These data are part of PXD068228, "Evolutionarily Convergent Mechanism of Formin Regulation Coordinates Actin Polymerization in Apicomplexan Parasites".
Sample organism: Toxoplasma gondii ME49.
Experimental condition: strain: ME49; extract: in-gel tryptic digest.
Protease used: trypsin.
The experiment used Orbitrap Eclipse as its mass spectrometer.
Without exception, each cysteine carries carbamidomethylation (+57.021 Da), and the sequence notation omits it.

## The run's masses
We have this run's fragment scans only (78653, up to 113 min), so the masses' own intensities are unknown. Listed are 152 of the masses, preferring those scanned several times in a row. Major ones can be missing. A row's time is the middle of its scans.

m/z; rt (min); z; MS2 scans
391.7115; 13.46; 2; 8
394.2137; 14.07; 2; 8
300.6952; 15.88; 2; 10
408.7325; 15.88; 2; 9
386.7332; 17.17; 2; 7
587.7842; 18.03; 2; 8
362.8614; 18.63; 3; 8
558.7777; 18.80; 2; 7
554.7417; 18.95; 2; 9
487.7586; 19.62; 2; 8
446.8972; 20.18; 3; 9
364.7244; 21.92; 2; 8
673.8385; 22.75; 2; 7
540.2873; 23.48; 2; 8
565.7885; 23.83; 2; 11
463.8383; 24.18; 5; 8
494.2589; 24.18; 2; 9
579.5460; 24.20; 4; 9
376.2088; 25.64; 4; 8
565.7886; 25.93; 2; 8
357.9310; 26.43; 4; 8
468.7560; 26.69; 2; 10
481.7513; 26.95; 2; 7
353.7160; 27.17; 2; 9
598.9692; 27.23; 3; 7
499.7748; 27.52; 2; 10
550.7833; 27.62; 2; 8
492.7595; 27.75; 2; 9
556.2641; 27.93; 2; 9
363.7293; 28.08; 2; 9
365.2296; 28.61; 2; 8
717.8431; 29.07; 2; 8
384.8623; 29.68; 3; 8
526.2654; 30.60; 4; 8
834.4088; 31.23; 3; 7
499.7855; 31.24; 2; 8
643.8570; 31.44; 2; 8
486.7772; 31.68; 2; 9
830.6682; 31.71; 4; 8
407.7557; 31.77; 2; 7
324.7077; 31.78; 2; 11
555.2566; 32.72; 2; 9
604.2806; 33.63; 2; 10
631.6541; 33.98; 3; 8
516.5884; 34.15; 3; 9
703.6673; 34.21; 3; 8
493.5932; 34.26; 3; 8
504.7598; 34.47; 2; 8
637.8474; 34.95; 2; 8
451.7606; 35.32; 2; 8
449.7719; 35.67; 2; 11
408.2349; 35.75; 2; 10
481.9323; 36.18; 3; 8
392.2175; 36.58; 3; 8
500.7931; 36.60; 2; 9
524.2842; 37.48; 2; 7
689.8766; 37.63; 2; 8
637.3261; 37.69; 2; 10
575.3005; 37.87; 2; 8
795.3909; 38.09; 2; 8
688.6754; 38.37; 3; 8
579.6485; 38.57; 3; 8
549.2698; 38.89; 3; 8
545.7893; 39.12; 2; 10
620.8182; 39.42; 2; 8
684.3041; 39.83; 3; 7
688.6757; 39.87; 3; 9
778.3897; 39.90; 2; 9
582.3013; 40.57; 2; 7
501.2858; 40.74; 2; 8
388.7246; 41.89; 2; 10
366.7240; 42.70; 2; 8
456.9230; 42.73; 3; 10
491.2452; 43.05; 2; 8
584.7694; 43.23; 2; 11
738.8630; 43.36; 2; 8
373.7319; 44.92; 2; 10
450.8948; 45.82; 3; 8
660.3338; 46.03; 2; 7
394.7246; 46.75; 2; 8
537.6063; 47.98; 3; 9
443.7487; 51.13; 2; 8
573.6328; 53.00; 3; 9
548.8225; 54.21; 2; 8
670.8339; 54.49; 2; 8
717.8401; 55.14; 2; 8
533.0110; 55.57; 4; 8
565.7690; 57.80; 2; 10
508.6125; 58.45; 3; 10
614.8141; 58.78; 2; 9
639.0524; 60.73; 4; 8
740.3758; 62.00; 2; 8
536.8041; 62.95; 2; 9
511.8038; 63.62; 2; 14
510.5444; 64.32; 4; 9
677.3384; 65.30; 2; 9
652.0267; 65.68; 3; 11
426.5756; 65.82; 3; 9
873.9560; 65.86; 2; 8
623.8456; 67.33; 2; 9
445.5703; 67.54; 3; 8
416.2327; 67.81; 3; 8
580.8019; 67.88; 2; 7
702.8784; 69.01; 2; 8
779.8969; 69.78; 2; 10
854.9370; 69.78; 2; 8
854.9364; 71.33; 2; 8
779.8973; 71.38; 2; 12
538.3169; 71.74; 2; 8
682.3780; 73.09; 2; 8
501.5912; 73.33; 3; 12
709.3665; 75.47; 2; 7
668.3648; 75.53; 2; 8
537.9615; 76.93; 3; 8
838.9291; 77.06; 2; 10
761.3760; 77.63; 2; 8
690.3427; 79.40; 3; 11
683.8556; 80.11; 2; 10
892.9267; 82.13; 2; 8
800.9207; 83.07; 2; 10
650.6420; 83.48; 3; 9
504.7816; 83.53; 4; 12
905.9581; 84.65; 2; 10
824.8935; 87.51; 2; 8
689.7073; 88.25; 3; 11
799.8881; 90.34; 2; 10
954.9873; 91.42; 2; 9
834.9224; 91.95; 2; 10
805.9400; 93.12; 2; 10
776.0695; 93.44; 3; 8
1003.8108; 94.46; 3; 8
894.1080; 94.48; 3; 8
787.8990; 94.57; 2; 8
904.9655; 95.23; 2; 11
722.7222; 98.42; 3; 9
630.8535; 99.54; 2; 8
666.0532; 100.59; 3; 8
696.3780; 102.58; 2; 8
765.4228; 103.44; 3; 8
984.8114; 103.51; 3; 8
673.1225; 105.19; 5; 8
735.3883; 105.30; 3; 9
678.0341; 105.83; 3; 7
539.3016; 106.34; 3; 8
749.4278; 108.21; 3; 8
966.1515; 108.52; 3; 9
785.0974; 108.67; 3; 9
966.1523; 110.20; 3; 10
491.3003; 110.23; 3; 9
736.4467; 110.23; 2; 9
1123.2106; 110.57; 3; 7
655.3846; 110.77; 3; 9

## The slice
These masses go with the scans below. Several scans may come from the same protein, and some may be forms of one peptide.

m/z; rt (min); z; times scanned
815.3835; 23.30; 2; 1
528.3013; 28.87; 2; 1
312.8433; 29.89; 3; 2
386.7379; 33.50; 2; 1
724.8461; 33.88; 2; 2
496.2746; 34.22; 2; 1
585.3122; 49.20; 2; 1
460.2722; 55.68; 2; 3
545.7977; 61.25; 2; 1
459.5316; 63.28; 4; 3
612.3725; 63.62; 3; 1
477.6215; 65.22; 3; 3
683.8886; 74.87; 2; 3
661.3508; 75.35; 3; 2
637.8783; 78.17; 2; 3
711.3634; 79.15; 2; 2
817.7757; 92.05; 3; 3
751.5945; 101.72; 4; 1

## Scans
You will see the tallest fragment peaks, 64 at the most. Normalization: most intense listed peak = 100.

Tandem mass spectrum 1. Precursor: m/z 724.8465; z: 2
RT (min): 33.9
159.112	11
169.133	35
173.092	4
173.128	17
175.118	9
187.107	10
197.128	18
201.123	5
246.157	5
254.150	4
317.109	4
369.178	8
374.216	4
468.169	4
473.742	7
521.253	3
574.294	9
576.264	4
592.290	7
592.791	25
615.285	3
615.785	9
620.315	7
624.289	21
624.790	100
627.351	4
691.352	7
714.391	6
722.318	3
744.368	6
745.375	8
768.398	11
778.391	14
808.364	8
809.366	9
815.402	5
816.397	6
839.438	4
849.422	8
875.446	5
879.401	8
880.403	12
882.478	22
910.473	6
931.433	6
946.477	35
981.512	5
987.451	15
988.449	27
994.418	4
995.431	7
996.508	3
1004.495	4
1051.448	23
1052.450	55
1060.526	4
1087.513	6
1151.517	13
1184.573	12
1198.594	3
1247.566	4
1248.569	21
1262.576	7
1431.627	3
Ions assigned:
| m/z | ion |
|---|---|
| 175.118 | y1 +R |
| 246.157 | y2 +A |
| 374.216 | y3 +Q |
| 521.253 | y4 +M(ox) |
| 620.315 | y5 +V |
| 691.352 | y6 +A |
| 778.391 | y7 +S |
| 849.422 | y8 +A |
| 946.477 | y9 +P |
| 473.742 | y9^2+ |
| 1060.526 | y10 +N |
| 1262.576 | y12 +SD |
| 187.107 | b2 +SV |
| 714.391 | y7-64 |
| 882.478 | y9-64 |
| 159.112 | a2 |
Likeliest peptide: SVSDNPASAVM(ox)QAR
Reliability: 99%
Could also be: none found

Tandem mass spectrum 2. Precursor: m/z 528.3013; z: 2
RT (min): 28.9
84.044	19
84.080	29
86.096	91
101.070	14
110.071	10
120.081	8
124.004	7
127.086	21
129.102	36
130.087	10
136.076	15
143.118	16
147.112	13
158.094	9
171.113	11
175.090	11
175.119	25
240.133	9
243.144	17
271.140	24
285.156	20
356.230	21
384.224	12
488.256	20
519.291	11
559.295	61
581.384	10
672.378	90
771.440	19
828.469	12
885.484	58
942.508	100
Ions assigned:
| m/z | ion |
|---|---|
| 175.119 | y1 +R |
| 488.256 | y4 +NAQ |
| 559.295 | y5 +A |
| 672.378 | y6 +L |
| 771.440 | y7 +V |
| 828.469 | y8 +G |
| 885.484 | y9 +G |
| 942.508 | y10 +G |
| 171.113 | b2 +IG |
| 285.156 | b4 +GG |
| 384.224 | b5 +V |
| 158.094 | y1-17 |
| 143.118 | a2 |
| 356.230 | a5 |
| 519.291 | parent-18^2+ |
| 271.140 | int(GGGV) |
| 84.044 | imm. Q-17 |
| 86.096 | imm. L/I |
| 101.070 | imm. Q |
Likeliest peptide: IGGGVLANAQR
Reliability: 99%
Could also be: none found

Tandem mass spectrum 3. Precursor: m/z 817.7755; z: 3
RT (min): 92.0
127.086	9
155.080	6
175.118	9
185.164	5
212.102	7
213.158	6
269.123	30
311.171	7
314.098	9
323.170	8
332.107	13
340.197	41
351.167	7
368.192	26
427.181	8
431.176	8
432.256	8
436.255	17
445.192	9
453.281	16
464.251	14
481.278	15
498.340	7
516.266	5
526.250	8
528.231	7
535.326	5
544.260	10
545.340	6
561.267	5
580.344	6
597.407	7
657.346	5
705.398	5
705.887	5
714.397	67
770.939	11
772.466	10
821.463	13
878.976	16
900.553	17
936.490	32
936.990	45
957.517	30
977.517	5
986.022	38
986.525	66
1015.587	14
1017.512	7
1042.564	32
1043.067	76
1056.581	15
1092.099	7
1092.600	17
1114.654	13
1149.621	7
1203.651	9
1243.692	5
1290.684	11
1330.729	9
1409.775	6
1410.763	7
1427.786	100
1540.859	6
Ions assigned:
| m/z | ion |
|---|---|
| 175.118 | y1 +R |
| 432.256 | y4 +GTV |
| 545.340 | y5 +L |
| 772.466 | y7 +NL |
| 900.553 | y8 +K |
| 1015.587 | y9 +D |
| 1114.654 | y10 +V |
| 1243.692 | y11 +E |
| 1330.729 | y12 +S |
| 1427.786 | y13 +P |
| 714.397 | y13^2+ |
| 1540.859 | y14 +L |
| 770.939 | y14^2+ |
| 821.463 | y15^2+ +T |
| 878.976 | y16^2+ +D |
| 936.490 | y17^2+ +D |
| 986.022 | y18^2+ +V |
| 1042.564 | y19^2+ +L |
| 1092.099 | y20^2+ +V |
| 155.080 | b2 +GP |
| 269.123 | b3 +N |
| 368.192 | b4 +V |
| 481.278 | b5 +L |
| 580.344 | b6 +V |
| 657.346 | y12-17^2+ |
| 1409.775 | y13-18 |
| 1410.763 | y13-17 |
| 705.398 | y13-18^2+ |
| 705.887 | y13-17^2+ |
| 977.517 | y18-17^2+ |
| 351.167 | b4-17 |
| 464.251 | b5-17 |
| 127.086 | a2 |
| 340.197 | a4 |
| 453.281 | a5 |
| 185.164 | int(VL-28) |
| 212.102 | int(PN) |
| 213.158 | int(VL) |
| 311.171 | int(PNV) |
| 314.098 | int(DDT-18) |
| 332.107 | int(DDT) |
| 431.176 | int(VDDT) |
| 445.192 | int(DDTL) |
| 528.231 | int(PSEVD) |
| 936.990 | y17^2+ iso1 |
| 986.525 | y18^2+ iso1 |
| 1043.067 | y19^2+ iso1 |
| 1092.600 | y20^2+ iso1 |
Likeliest peptide: GPNVLVDDTLPSEVDKNLLGTVR
Reliability: 99%
Could also be: none found

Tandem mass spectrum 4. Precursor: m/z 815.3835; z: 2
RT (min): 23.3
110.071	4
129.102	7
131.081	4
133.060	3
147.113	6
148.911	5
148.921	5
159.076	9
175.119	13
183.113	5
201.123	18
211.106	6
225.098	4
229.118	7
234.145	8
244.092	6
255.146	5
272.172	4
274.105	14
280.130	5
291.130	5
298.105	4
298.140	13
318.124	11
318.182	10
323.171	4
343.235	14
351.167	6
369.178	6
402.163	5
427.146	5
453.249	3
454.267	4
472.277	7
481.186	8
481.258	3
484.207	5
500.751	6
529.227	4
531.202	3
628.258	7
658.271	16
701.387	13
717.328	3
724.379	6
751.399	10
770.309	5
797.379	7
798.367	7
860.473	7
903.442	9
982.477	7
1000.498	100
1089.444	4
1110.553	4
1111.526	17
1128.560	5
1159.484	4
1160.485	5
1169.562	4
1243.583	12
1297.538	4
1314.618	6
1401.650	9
Ions assigned:
| m/z | ion |
|---|---|
| 147.113 | y1 +K |
| 343.235 | y3 +PV |
| 472.277 | y4 +E |
| 701.387 | y6 +TQ |
| 903.442 | y8 +SD |
| 1000.498 | y9 +P |
| 500.751 | y9^2+ |
| 1128.560 | y10 +Q |
| 1243.583 | y11 +D |
| 1314.618 | y12 +A |
| 1401.650 | y13 +S |
| 229.118 | b2 +EV |
| 129.102 | y1-18 |
| 454.267 | y4-18 |
| 982.477 | y9-18 |
| 1110.553 | y10-18 |
| 1111.526 | y10-17 |
| 211.106 | b2-18 |
| 298.140 | b3-18 |
| 369.178 | b4-18 |
| 484.207 | b5-18 |
| 201.123 | a2 |
| 131.081 | int(SA-28) |
| 159.076 | int(SA) |
| 244.092 | int(DQ) |
| 274.105 | int(SAD) |
| 402.163 | int(SADQ) |
| 529.227 | int(PSDTQ) |
| 658.271 | int(PSDTQE) |
Likeliest peptide: EVSADQPSDTQEPVK
Reliability: 99%
Could also be: none found

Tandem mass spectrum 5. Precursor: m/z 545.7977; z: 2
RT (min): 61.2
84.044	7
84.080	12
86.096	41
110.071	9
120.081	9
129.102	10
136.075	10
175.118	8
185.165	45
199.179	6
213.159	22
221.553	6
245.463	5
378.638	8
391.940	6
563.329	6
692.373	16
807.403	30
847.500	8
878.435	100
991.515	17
Ions assigned:
| m/z | ion |
|---|---|
| 175.118 | y1 +R |
| 563.329 | y4 +IQF |
| 692.373 | y5 +E |
| 807.403 | y6 +D |
| 878.435 | y7 +A |
| 991.515 | y8 +L |
| 213.159 | b2 +VL |
| 185.165 | a2 |
| 84.044 | imm. E-18 |
| 86.096 | imm. L/I |
| 120.081 | imm. F |
Likeliest peptide: VLADEIQFR
Reliability: 99%
Could also be: none found

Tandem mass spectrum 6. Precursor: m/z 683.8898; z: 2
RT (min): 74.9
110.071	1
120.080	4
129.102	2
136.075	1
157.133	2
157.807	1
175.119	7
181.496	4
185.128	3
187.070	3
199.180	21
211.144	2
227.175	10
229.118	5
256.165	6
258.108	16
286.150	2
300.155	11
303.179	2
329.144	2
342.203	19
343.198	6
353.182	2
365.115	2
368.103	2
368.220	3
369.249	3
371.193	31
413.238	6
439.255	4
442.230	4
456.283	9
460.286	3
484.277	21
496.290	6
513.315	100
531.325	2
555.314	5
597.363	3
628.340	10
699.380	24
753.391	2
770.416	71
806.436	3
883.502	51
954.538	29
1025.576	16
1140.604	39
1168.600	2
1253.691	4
Ions assigned:
| m/z | ion |
|---|---|
| 175.119 | y1 +R |
| 303.179 | y2 +Q |
| 513.315 | y4 +PL |
| 628.340 | y5 +D |
| 699.380 | y6 +A |
| 770.416 | y7 +A |
| 883.502 | y8 +I |
| 954.538 | y9 +A |
| 1025.576 | y10 +A |
| 1140.604 | y11 +D |
| 1253.691 | y12 +L |
| 227.175 | b2 +IL |
| 342.203 | b3 +D |
| 413.238 | b4 +A |
| 484.277 | b5 +A |
| 597.363 | b6 +I |
| 286.150 | y2-17 |
| 496.290 | y4-17 |
| 753.391 | y7-17 |
| 199.180 | a2 |
| 456.283 | a5 |
| 157.133 | int(AI-28) |
| 185.128 | int(AI) |
| 187.070 | int(DA) |
| 211.144 | int(PL) |
| 229.118 | int(LD) |
| 256.165 | int(AAI) |
| 258.108 | int(DAA) |
| 300.155 | int(LDA) |
| 371.193 | int(LDAA) |
Likeliest peptide: ILDAAIAADPLQR
Reliability: 99%
Could also be: none found

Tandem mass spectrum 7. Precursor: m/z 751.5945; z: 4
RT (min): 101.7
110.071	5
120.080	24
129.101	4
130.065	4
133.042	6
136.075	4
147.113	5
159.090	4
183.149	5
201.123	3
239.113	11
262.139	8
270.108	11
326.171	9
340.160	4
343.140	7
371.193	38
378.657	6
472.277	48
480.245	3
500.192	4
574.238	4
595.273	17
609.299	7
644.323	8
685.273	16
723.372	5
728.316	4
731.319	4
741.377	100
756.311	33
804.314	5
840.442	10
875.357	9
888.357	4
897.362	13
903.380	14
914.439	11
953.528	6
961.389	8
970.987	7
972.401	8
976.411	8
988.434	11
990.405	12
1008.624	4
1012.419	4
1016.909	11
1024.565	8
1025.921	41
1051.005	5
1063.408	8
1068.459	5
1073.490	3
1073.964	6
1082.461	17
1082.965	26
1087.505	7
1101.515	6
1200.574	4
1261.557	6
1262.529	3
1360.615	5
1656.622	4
Ions assigned:
| m/z | ion |
|---|---|
| 147.113 | y1 +K |
| 262.139 | y2 +D |
| 472.277 | y4 +PL |
| 644.323 | y6 +GD |
| 741.377 | y7 +P |
| 371.193 | y7^2+ |
| 840.442 | y8 +V |
| 953.528 | y9 +I |
| 1024.565 | y10 +A |
| 914.439 | y16^2+ |
| 970.987 | y17^2+ +L |
| 1051.005 | y18^2+ +C |
| 239.113 | b2 +TH |
| 340.160 | b3 +T |
| 500.192 | b4 +C |
| 685.273 | b6 +GQ |
| 343.140 | b6^2+ |
| 756.311 | b7 +A |
| 378.657 | b7^2+ |
| 903.380 | b8 +F |
| 1063.408 | b9 +C |
| 897.362 | b15^2+ |
| 990.405 | b16^2+ +W |
| 1025.921 | b17^2+ +A |
| 1082.461 | b18^2+ +I |
| 129.101 | y1-18 |
| 723.372 | y7-18 |
| 270.108 | b5-18^2+ |
| 888.357 | b15-18^2+ |
| 1016.909 | b17-18^2+ |
| 728.316 | a7 |
| 201.123 | int(LS) |
| 326.171 | int(DPL) |
| 480.245 | int(PGDPL) |
| 595.273 | int(PGDPLD) |
| 110.071 | imm. H |
| 120.080 | imm. F |
| 133.042 | imm. C(cam) |
| 159.090 | imm. W |
| 1082.965 | b18^2+ iso1 |
Likeliest peptide: THTCGQAFCLSMFDHWAIVPGDPLDK
Reliability: 99%
Could also be: none found

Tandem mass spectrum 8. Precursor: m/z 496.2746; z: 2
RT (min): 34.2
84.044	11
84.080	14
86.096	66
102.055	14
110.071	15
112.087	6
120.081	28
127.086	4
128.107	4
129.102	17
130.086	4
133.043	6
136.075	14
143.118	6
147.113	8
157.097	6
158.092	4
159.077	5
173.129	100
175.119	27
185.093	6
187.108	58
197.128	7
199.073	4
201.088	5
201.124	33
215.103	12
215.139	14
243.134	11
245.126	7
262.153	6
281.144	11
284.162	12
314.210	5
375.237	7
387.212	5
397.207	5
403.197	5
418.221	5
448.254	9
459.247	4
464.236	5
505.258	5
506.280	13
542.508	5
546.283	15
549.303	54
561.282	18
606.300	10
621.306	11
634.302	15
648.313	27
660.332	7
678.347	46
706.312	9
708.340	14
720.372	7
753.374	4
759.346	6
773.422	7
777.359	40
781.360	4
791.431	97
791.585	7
Ions assigned:
| m/z | ion |
|---|---|
| 175.119 | y1 +R |
| 262.153 | y2 +S |
| 448.254 | y4 +SV |
| 549.303 | y5 +T |
| 678.347 | y6 +E |
| 791.431 | y7 +L |
| 201.124 | b2 +SI |
| 314.210 | b3 +L |
| 158.092 | y1-17 |
| 245.126 | y2-17 |
| 660.332 | y6-18 |
| 773.422 | y7-18 |
| 387.212 | y7-18^2+ |
| 173.129 | a2 |
| 187.108 | int(SV) |
| 215.139 | int(LE-28) |
| 243.134 | int(LE) |
| 84.044 | imm. E-18 |
| 86.096 | imm. L/I |
| 102.055 | imm. E |
| 112.087 | imm. R-17 |
Likeliest peptide: SILETSVSR
Reliability: 99%
Could also be: none found

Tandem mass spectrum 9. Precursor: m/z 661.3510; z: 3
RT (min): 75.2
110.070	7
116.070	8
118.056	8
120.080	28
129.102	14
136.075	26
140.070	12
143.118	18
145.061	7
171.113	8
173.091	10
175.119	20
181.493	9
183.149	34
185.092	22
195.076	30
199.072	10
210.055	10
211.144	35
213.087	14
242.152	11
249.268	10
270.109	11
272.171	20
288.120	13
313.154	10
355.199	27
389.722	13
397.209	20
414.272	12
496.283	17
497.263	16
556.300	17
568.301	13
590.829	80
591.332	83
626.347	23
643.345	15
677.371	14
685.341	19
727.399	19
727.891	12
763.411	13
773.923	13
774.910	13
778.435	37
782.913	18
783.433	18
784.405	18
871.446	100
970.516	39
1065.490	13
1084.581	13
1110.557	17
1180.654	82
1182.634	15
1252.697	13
Ions assigned:
| m/z | ion |
|---|---|
| 175.119 | y1 +R |
| 272.171 | y2 +P |
| 556.300 | y4 +HF |
| 685.341 | y5 +E |
| 784.405 | y6 +V |
| 871.446 | y7 +S |
| 970.516 | y8 +V |
| 1180.654 | y10 +PL |
| 590.829 | y10^2+ |
| 626.347 | y11^2+ +A |
| 727.399 | y13^2+ +TT |
| 288.120 | b3 +ETG |
| 782.913 | y14-17^2+ |
| 213.087 | b2-18 |
| 270.109 | b3-18 |
| 143.118 | int(GL-28) |
| 171.113 | int(GL) |
| 173.091 | int(TA) |
| 183.149 | int(PL-28) |
| 211.144 | int(PL) |
| 242.152 | int(LQ) |
| 110.070 | imm. H |
| 120.080 | imm. F |
| 591.332 | y10^2+ iso1 |
Likeliest peptide: ETGLQTTAPLVSVEHFPR
Reliability: 99%
Could also be: none found

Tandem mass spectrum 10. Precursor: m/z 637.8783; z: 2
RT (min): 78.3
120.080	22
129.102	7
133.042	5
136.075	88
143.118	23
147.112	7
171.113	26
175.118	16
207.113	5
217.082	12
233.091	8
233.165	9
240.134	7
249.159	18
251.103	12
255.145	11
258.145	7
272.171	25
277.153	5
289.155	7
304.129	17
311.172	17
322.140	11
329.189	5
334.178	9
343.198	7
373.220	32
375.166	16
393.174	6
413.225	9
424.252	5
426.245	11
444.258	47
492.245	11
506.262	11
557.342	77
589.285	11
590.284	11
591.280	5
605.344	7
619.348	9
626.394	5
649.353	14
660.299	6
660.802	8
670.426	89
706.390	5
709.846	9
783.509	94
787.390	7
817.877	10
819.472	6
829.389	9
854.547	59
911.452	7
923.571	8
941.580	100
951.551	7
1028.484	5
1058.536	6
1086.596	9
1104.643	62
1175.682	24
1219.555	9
Ions assigned:
| m/z | ion |
|---|---|
| 175.118 | y1 +R |
| 272.171 | y2 +P |
| 373.220 | y3 +T |
| 444.258 | y4 +A |
| 557.342 | y5 +L |
| 670.426 | y6 +L |
| 783.509 | y7 +L |
| 854.547 | y8 +A |
| 941.580 | y9 +S |
| 1104.643 | y10 +Y |
| 1175.682 | y11 +A |
| 171.113 | b2 +VA |
| 334.178 | b3 +Y |
| 492.245 | b5 +SA |
| 255.145 | y2-17 |
| 426.245 | y4-18 |
| 923.571 | y9-18 |
| 143.118 | a2 |
| 233.091 | int(YS-18) |
| 251.103 | int(YS) |
| 304.129 | int(AYS-18) |
| 322.140 | int(AYS) |
| 136.075 | imm. Y |
Likeliest peptide: VAYSALLLATPR
Reliability: 99%
Could also be: none found

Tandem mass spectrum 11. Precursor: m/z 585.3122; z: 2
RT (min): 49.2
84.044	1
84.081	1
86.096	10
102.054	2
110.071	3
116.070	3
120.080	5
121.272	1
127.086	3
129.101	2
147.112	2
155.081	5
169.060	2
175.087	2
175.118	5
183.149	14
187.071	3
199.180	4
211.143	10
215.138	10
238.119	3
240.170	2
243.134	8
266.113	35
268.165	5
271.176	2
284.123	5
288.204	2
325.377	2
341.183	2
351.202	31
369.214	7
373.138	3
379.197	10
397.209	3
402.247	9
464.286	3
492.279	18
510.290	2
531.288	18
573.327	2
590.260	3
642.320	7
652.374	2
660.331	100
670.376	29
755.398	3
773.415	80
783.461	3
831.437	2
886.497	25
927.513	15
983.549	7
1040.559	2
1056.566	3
Ions assigned:
| m/z | ion |
|---|---|
| 175.118 | y1 +R |
| 288.204 | y2 +I |
| 402.247 | y3 +N |
| 531.288 | y4 +E |
| 660.331 | y5 +E |
| 773.415 | y6 +I |
| 886.497 | y7 +L |
| 983.549 | y8 +P |
| 492.279 | y8^2+ |
| 187.071 | b2 +EG |
| 284.123 | b3 +P |
| 397.209 | b4 +L |
| 510.290 | b5 +I |
| 271.176 | y2-17 |
| 642.320 | y5-18 |
| 755.398 | y6-18 |
| 169.060 | b2-18 |
| 266.113 | b3-18 |
| 379.197 | b4-18 |
| 102.054 | a1 |
| 369.214 | a4 |
| 127.086 | int(GP-28) |
| 155.081 | int(GP) |
| 183.149 | int(PL-28) |
| 211.143 | int(PL) |
| 268.165 | int(GPL) |
| 373.138 | int(EEN) |
| 84.044 | imm. E-18 |
| 86.096 | imm. L/I |
Likeliest peptide: EGPLIEENIR
Reliability: 99%
Could also be: none found
Probably co-isolated: LEGSLPPSLEK (2+, m/z 585.32): y1 147.112, b2 243.134, y5 573.327, y6 670.376, y7 783.461, y9 927.513

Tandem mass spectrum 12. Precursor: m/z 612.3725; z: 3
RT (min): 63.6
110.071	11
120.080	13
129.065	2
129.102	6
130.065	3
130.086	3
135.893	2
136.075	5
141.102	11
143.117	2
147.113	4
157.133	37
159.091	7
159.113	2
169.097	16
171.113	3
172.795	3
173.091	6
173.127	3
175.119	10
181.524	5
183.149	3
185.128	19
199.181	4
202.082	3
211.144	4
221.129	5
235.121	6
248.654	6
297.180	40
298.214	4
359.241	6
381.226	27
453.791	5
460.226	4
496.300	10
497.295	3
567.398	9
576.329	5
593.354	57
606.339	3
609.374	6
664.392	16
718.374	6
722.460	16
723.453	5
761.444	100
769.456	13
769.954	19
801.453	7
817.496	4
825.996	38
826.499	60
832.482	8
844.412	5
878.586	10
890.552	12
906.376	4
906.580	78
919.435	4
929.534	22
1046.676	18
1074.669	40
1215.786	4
Ions assigned:
| m/z | ion |
|---|---|
| 175.119 | y1 +R |
| 359.241 | y3 +LA |
| 496.300 | y4 +H |
| 248.654 | y4^2+ |
| 593.354 | y5 +P |
| 297.180 | y5^2+ |
| 664.392 | y6 +A |
| 761.444 | y7 +P |
| 381.226 | y7^2+ |
| 832.482 | y8 +A |
| 929.534 | y9 +P |
| 769.456 | y14^2+ |
| 825.996 | y15^2+ +L |
| 185.128 | b2 +AI |
| 298.214 | b3 +L |
| 567.398 | b5 +LR |
| 906.580 | b8 +PLE |
| 453.791 | b8^2+ |
| 1074.669 | b10 +PA |
| 576.329 | y5-17 |
| 157.133 | a2 |
| 878.586 | a8 |
| 1046.676 | a10 |
| 141.102 | int(PA-28) |
| 169.097 | int(PA) |
| 183.149 | int(PL-28) |
| 211.144 | int(PL) |
| 235.121 | int(PH) |
| 110.071 | imm. H |
| 769.954 | y14^2+ iso1 |
| 826.499 | y15^2+ iso1 |
Likeliest peptide: AILLRPLEPAPAPHLAR
Reliability: 99%
Could also be: none found

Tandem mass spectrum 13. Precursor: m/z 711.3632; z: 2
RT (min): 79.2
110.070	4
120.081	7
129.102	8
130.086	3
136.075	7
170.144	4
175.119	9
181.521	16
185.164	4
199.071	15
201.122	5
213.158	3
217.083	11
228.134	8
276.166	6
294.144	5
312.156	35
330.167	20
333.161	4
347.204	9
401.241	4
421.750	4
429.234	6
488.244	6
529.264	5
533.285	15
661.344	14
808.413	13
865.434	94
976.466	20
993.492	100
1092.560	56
Ions assigned:
| m/z | ion |
|---|---|
| 175.119 | y1 +R |
| 276.166 | y2 +T |
| 347.204 | y3 +A |
| 533.285 | y4 +W |
| 661.344 | y5 +Q |
| 808.413 | y6 +F |
| 865.434 | y7 +G |
| 993.492 | y8 +Q |
| 1092.560 | y9 +V |
| 217.083 | b2 +ES |
| 330.167 | b3 +I |
| 429.234 | b4 +V |
| 976.466 | y8-17 |
| 488.244 | y8-18^2+ |
| 199.071 | b2-18 |
| 312.156 | b3-18 |
| 401.241 | a4 |
| 185.164 | int(IV-28) |
| 201.122 | int(SI) |
| 213.158 | int(IV) |
| 228.134 | int(VQ) |
| 120.081 | imm. F |
Likeliest peptide: ESIVQGFQWATR
Reliability: 99%
Could also be: none found

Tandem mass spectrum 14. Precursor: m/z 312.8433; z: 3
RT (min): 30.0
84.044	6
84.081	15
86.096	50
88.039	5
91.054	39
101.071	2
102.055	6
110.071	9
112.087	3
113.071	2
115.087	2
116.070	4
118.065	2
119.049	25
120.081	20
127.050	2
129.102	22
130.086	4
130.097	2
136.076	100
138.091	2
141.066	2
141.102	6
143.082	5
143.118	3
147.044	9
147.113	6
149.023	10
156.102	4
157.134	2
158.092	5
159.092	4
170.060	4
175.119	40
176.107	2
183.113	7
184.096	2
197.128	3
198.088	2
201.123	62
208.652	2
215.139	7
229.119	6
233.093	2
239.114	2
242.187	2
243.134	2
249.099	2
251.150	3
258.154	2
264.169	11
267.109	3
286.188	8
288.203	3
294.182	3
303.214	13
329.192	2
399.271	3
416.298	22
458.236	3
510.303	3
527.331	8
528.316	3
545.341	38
Ions assigned:
| m/z | ion |
|---|---|
| 175.119 | y1 +R |
| 303.214 | y2 +K |
| 416.298 | y3 +L |
| 208.652 | y3^2+ |
| 545.341 | y4 +E |
| 158.092 | y1-17 |
| 286.188 | y2-17 |
| 399.271 | y3-17 |
| 527.331 | y4-18 |
| 528.316 | y4-17 |
| 264.169 | y4-18^2+ |
| 201.123 | int(DL-28) |
| 215.139 | int(LE-28) |
| 229.119 | int(DL) |
| 242.187 | int(LK) |
| 243.134 | int(LE) |
| 84.044 | imm. E-18 |
| 84.081 | imm. K-17 |
| 86.096 | imm. L/I |
| 88.039 | imm. D |
| 102.055 | imm. E |
| 112.087 | imm. R-17 |
| 136.076 | imm. Y |
Likeliest peptide: YDLELKR
Reliability: 99%
Could also be: none found

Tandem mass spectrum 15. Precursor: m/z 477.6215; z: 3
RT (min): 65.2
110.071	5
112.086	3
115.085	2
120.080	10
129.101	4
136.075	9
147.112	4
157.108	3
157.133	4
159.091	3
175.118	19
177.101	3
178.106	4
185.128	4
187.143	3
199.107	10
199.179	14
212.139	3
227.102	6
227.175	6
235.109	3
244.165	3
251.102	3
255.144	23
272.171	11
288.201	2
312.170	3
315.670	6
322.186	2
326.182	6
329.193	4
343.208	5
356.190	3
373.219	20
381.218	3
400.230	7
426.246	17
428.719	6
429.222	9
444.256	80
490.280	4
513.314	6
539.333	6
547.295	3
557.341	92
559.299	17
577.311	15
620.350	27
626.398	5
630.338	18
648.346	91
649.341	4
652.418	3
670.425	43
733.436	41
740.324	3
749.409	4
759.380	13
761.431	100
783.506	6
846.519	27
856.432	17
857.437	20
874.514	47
Relative to scan 10, the neutral mass is about 156.10 Da heavier. Shared peaks include that scan's y1, y2, y3, y4, y5, y6 and y7. Moved by the same mass: that scan's b3 to 490.280 (b4 here), b5 to 648.346 (b6 here).
Ions assigned:
| m/z | ion |
|---|---|
| 175.118 | y1 +R |
| 272.171 | y2 +P |
| 373.219 | y3 +T |
| 444.256 | y4 +A |
| 557.341 | y5 +L |
| 670.425 | y6 +L |
| 783.506 | y7 +L |
| 490.280 | b4 |
| 577.311 | b5 +S |
| 648.346 | b6 +A |
| 761.431 | b7 +L |
| 381.218 | b7^2+ |
| 874.514 | b8 +L |
| 157.108 | y1-18 |
| 255.144 | y2-17 |
| 356.190 | y3-17 |
| 178.106 | y3-18^2+ |
| 426.246 | y4-18 |
| 539.333 | y5-18 |
| 652.418 | y6-18 |
| 120.080 | b2-17^2+ |
| 559.299 | b5-18 |
| 630.338 | b6-18 |
| 315.670 | b6-18^2+ |
| 620.350 | a6 |
| 733.436 | a7 |
| 846.519 | a8 |
| 157.133 | int(AL-28) |
| 185.128 | int(AL) |
| 199.107 | int(TP) |
| 199.179 | int(LL-28) |
| 227.175 | int(LL) |
| 235.109 | int(AY) |
| 251.102 | int(YS) |
| 112.086 | imm. R-17 |
| 136.075 | imm. Y |
Likeliest peptide: RVAYSALLLATPR
Reliability: 99%
Could also be: none found

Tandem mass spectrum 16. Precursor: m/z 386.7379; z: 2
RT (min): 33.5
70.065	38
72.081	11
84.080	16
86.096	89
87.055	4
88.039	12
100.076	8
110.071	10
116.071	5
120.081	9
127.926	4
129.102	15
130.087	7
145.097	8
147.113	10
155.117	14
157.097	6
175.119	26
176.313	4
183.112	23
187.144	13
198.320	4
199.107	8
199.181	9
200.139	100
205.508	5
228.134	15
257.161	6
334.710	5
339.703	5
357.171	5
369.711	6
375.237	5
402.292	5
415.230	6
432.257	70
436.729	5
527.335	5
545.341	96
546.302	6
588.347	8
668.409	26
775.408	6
Relative to scan 3, the neutral mass is about 1678.84 Da lighter. Recurring here: that scan's y1, y4 and y5.
Ions assigned:
| m/z | ion |
|---|---|
| 175.119 | y1 +R |
| 375.237 | y3 +TV |
| 432.257 | y4 +G |
| 545.341 | y5 +L |
| 228.134 | b2 +NL |
| 257.161 | y2-17 |
| 415.230 | y4-17 |
| 527.335 | y5-18 |
| 87.055 | a1 |
| 200.139 | a2 |
| 72.081 | imm. V |
| 86.096 | imm. L/I |
Likeliest peptide: NLLGTVR
Reliability: 65%
Could also be: none found

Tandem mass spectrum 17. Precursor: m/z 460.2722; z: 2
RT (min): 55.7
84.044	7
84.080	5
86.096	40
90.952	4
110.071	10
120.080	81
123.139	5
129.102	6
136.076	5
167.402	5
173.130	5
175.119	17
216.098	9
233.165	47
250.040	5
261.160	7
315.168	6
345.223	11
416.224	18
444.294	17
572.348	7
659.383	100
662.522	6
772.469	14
Ions assigned:
| m/z | ion |
|---|---|
| 175.119 | y1 +R |
| 345.223 | y3 +GL |
| 659.383 | y6 +QVS |
| 772.469 | y7 +L |
| 261.160 | b2 +FL |
| 233.165 | a2 |
| 315.168 | int(QVS) |
| 84.044 | imm. Q-17 |
| 86.096 | imm. L/I |
| 120.080 | imm. F |
Likeliest peptide: FLQVSGLR
Reliability: 95%
Could also be: none found

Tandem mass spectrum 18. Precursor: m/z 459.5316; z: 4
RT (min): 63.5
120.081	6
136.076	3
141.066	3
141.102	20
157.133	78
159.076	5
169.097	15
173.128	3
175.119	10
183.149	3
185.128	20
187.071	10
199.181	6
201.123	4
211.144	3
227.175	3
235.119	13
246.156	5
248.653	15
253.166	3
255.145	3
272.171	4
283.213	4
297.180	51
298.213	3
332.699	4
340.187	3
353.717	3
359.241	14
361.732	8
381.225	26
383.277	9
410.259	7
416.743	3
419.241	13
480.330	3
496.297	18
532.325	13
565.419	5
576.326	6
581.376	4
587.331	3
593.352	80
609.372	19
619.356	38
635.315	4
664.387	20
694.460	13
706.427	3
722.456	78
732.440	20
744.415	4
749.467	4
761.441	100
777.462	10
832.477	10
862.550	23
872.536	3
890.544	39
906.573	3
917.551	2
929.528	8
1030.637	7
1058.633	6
The same neutral mass as scan 12, in a different charge state and at about the same time. Recurring here: scan 12's y4^2+, y5, y5^2+, y6, y7, y7^2+, y8 and y9.
Ions assigned:
| m/z | ion |
|---|---|
| 175.119 | y1 +R |
| 246.156 | y2 +A |
| 359.241 | y3 +L |
| 496.297 | y4 +H |
| 248.653 | y4^2+ |
| 593.352 | y5 +P |
| 297.180 | y5^2+ |
| 664.387 | y6 +A |
| 332.699 | y6^2+ |
| 761.441 | y7 +P |
| 381.225 | y7^2+ |
| 832.477 | y8 +A |
| 416.743 | y8^2+ |
| 929.528 | y9 +P |
| 185.128 | b2 +AI |
| 298.213 | b3 +L |
| 906.573 | b8 |
| 576.326 | y5-17 |
| 744.415 | y7-17 |
| 157.133 | a2 |
| 141.102 | int(PA-28) |
| 169.097 | int(PA) |
| 183.149 | int(PL-28) |
| 199.181 | int(IL-28) |
| 211.144 | int(PL) |
| 227.175 | int(IL) |
| 235.119 | int(PH) |
| 340.187 | int(PLE) |
| 383.277 | int(LLR) |
| 419.241 | int(APHL) |
| 480.330 | int(LLRP) |
| 587.331 | int(PAPHLA) |
Likeliest peptide: AILLRPLEPAPAPHLAR
Reliability: 99%
Could also be: none found

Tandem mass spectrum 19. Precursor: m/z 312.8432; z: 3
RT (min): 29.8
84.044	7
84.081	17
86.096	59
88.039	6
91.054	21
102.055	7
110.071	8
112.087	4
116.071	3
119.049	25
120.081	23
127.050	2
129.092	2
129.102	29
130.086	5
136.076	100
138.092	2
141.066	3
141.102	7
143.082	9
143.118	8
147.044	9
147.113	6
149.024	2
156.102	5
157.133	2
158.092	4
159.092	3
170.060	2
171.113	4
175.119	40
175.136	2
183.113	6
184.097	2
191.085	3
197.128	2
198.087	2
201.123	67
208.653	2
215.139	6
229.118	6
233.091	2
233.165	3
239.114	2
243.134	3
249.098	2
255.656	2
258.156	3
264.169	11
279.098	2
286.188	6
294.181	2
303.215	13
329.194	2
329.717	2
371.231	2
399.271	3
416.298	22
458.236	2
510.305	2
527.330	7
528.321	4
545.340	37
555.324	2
The same precursor as scan 14 and at about the same time. Shared peaks include that scan's y1, y2, y3, y3^2+ and y4.
Ions assigned:
| m/z | ion |
|---|---|
| 175.119 | y1 +R |
| 303.215 | y2 +K |
| 416.298 | y3 +L |
| 208.653 | y3^2+ |
| 545.340 | y4 +E |
| 329.717 | y5^2+ +L |
| 279.098 | b2 +YD |
| 158.092 | y1-17 |
| 286.188 | y2-17 |
| 399.271 | y3-17 |
| 527.330 | y4-18 |
| 528.321 | y4-17 |
| 264.169 | y4-18^2+ |
| 201.123 | int(DL-28) |
| 215.139 | int(LE-28) |
| 229.118 | int(DL) |
| 243.134 | int(LE) |
| 371.231 | int(ELK) |
| 84.044 | imm. E-18 |
| 84.081 | imm. K-17 |
| 86.096 | imm. L/I |
| 88.039 | imm. D |
| 102.055 | imm. E |
| 112.087 | imm. R-17 |
| 136.076 | imm. Y |
Likeliest peptide: YDLELKR
Reliability: 99%
Could also be: none found

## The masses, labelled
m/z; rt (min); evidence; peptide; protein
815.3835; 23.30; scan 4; EVSADQPSDTQEPVK; 5'-nucleotidase, C-terminal domain-containing protein (A0A125YHM3)
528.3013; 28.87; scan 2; IGGGVLANAQR; 5'-nucleotidase, C-terminal domain-containing protein (A0A125YHM3)
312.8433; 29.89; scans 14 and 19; YDLELKR; Uncharacterized protein (A0A125YVR2)
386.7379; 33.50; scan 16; NLLGTVR (uncertain); Elongation factor 2 family protein (S8GGS4), if the peptide is right
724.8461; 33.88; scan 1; SVSDNPASAVM(ox)QAR; Uncharacterized protein (A0A125YVR2)
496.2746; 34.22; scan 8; SILETSVSR; 5'-nucleotidase, C-terminal domain-containing protein (A0A125YHM3)
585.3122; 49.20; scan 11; EGPLIEENIR; Elongation factor 2 family protein (S8GGS4)
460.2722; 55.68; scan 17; FLQVSGLR; 5'-nucleotidase, C-terminal domain-containing protein (A0A125YHM3)
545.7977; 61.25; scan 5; VLADEIQFR; 5'-nucleotidase, C-terminal domain-containing protein (A0A125YHM3)
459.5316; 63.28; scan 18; AILLRPLEPAPAPHLAR; Elongation factor 2 family protein (S8GGS4)
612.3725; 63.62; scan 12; AILLRPLEPAPAPHLAR; Elongation factor 2 family protein (S8GGS4)
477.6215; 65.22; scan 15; RVAYSALLLATPR; Elongation factor 2 family protein (S8GGS4)
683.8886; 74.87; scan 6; ILDAAIAADPLQR; Elongation factor 2 family protein (S8GGS4)
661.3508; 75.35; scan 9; ETGLQTTAPLVSVEHFPR; Uncharacterized protein (A0A125YVR2)
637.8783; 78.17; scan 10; VAYSALLLATPR; Elongation factor 2 family protein (S8GGS4)
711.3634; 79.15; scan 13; ESIVQGFQWATR; Elongation factor 2 family protein (S8GGS4)
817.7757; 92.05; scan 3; GPNVLVDDTLPSEVDKNLLGTVR; Elongation factor 2 family protein (S8GGS4)
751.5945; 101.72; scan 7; THTCGQAFCLSMFDHWAIVPGDPLDK; Elongation factor 2 family protein (S8GGS4)

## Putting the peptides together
- Scans 1, 9, 14 and 19: 3 peptides of Uncharacterized protein (TGME49_315510, A0A125YVR2). These scans cover residues 213-219, 246-259 and 325-342 of its 460 residues.
- Scans 2, 4, 5, 8 and 17: 5 peptides of 5'-nucleotidase, C-terminal domain-containing protein (TGME49_216810, A0A125YHM3). These scans cover residues 94-108, 215-225, 567-575, 583-590 and 603-611 of its 710 residues.
- Scans 3, 6, 7, 10, 11, 12, 13, 15 and 18: 8 peptides of Elongation factor 2 family protein (TGME49_286080, S8GGS4). These scans cover residues 780-824, 830-842, 853-865 and 928-970 of its 1008 residues. Scan 16 may belong here too.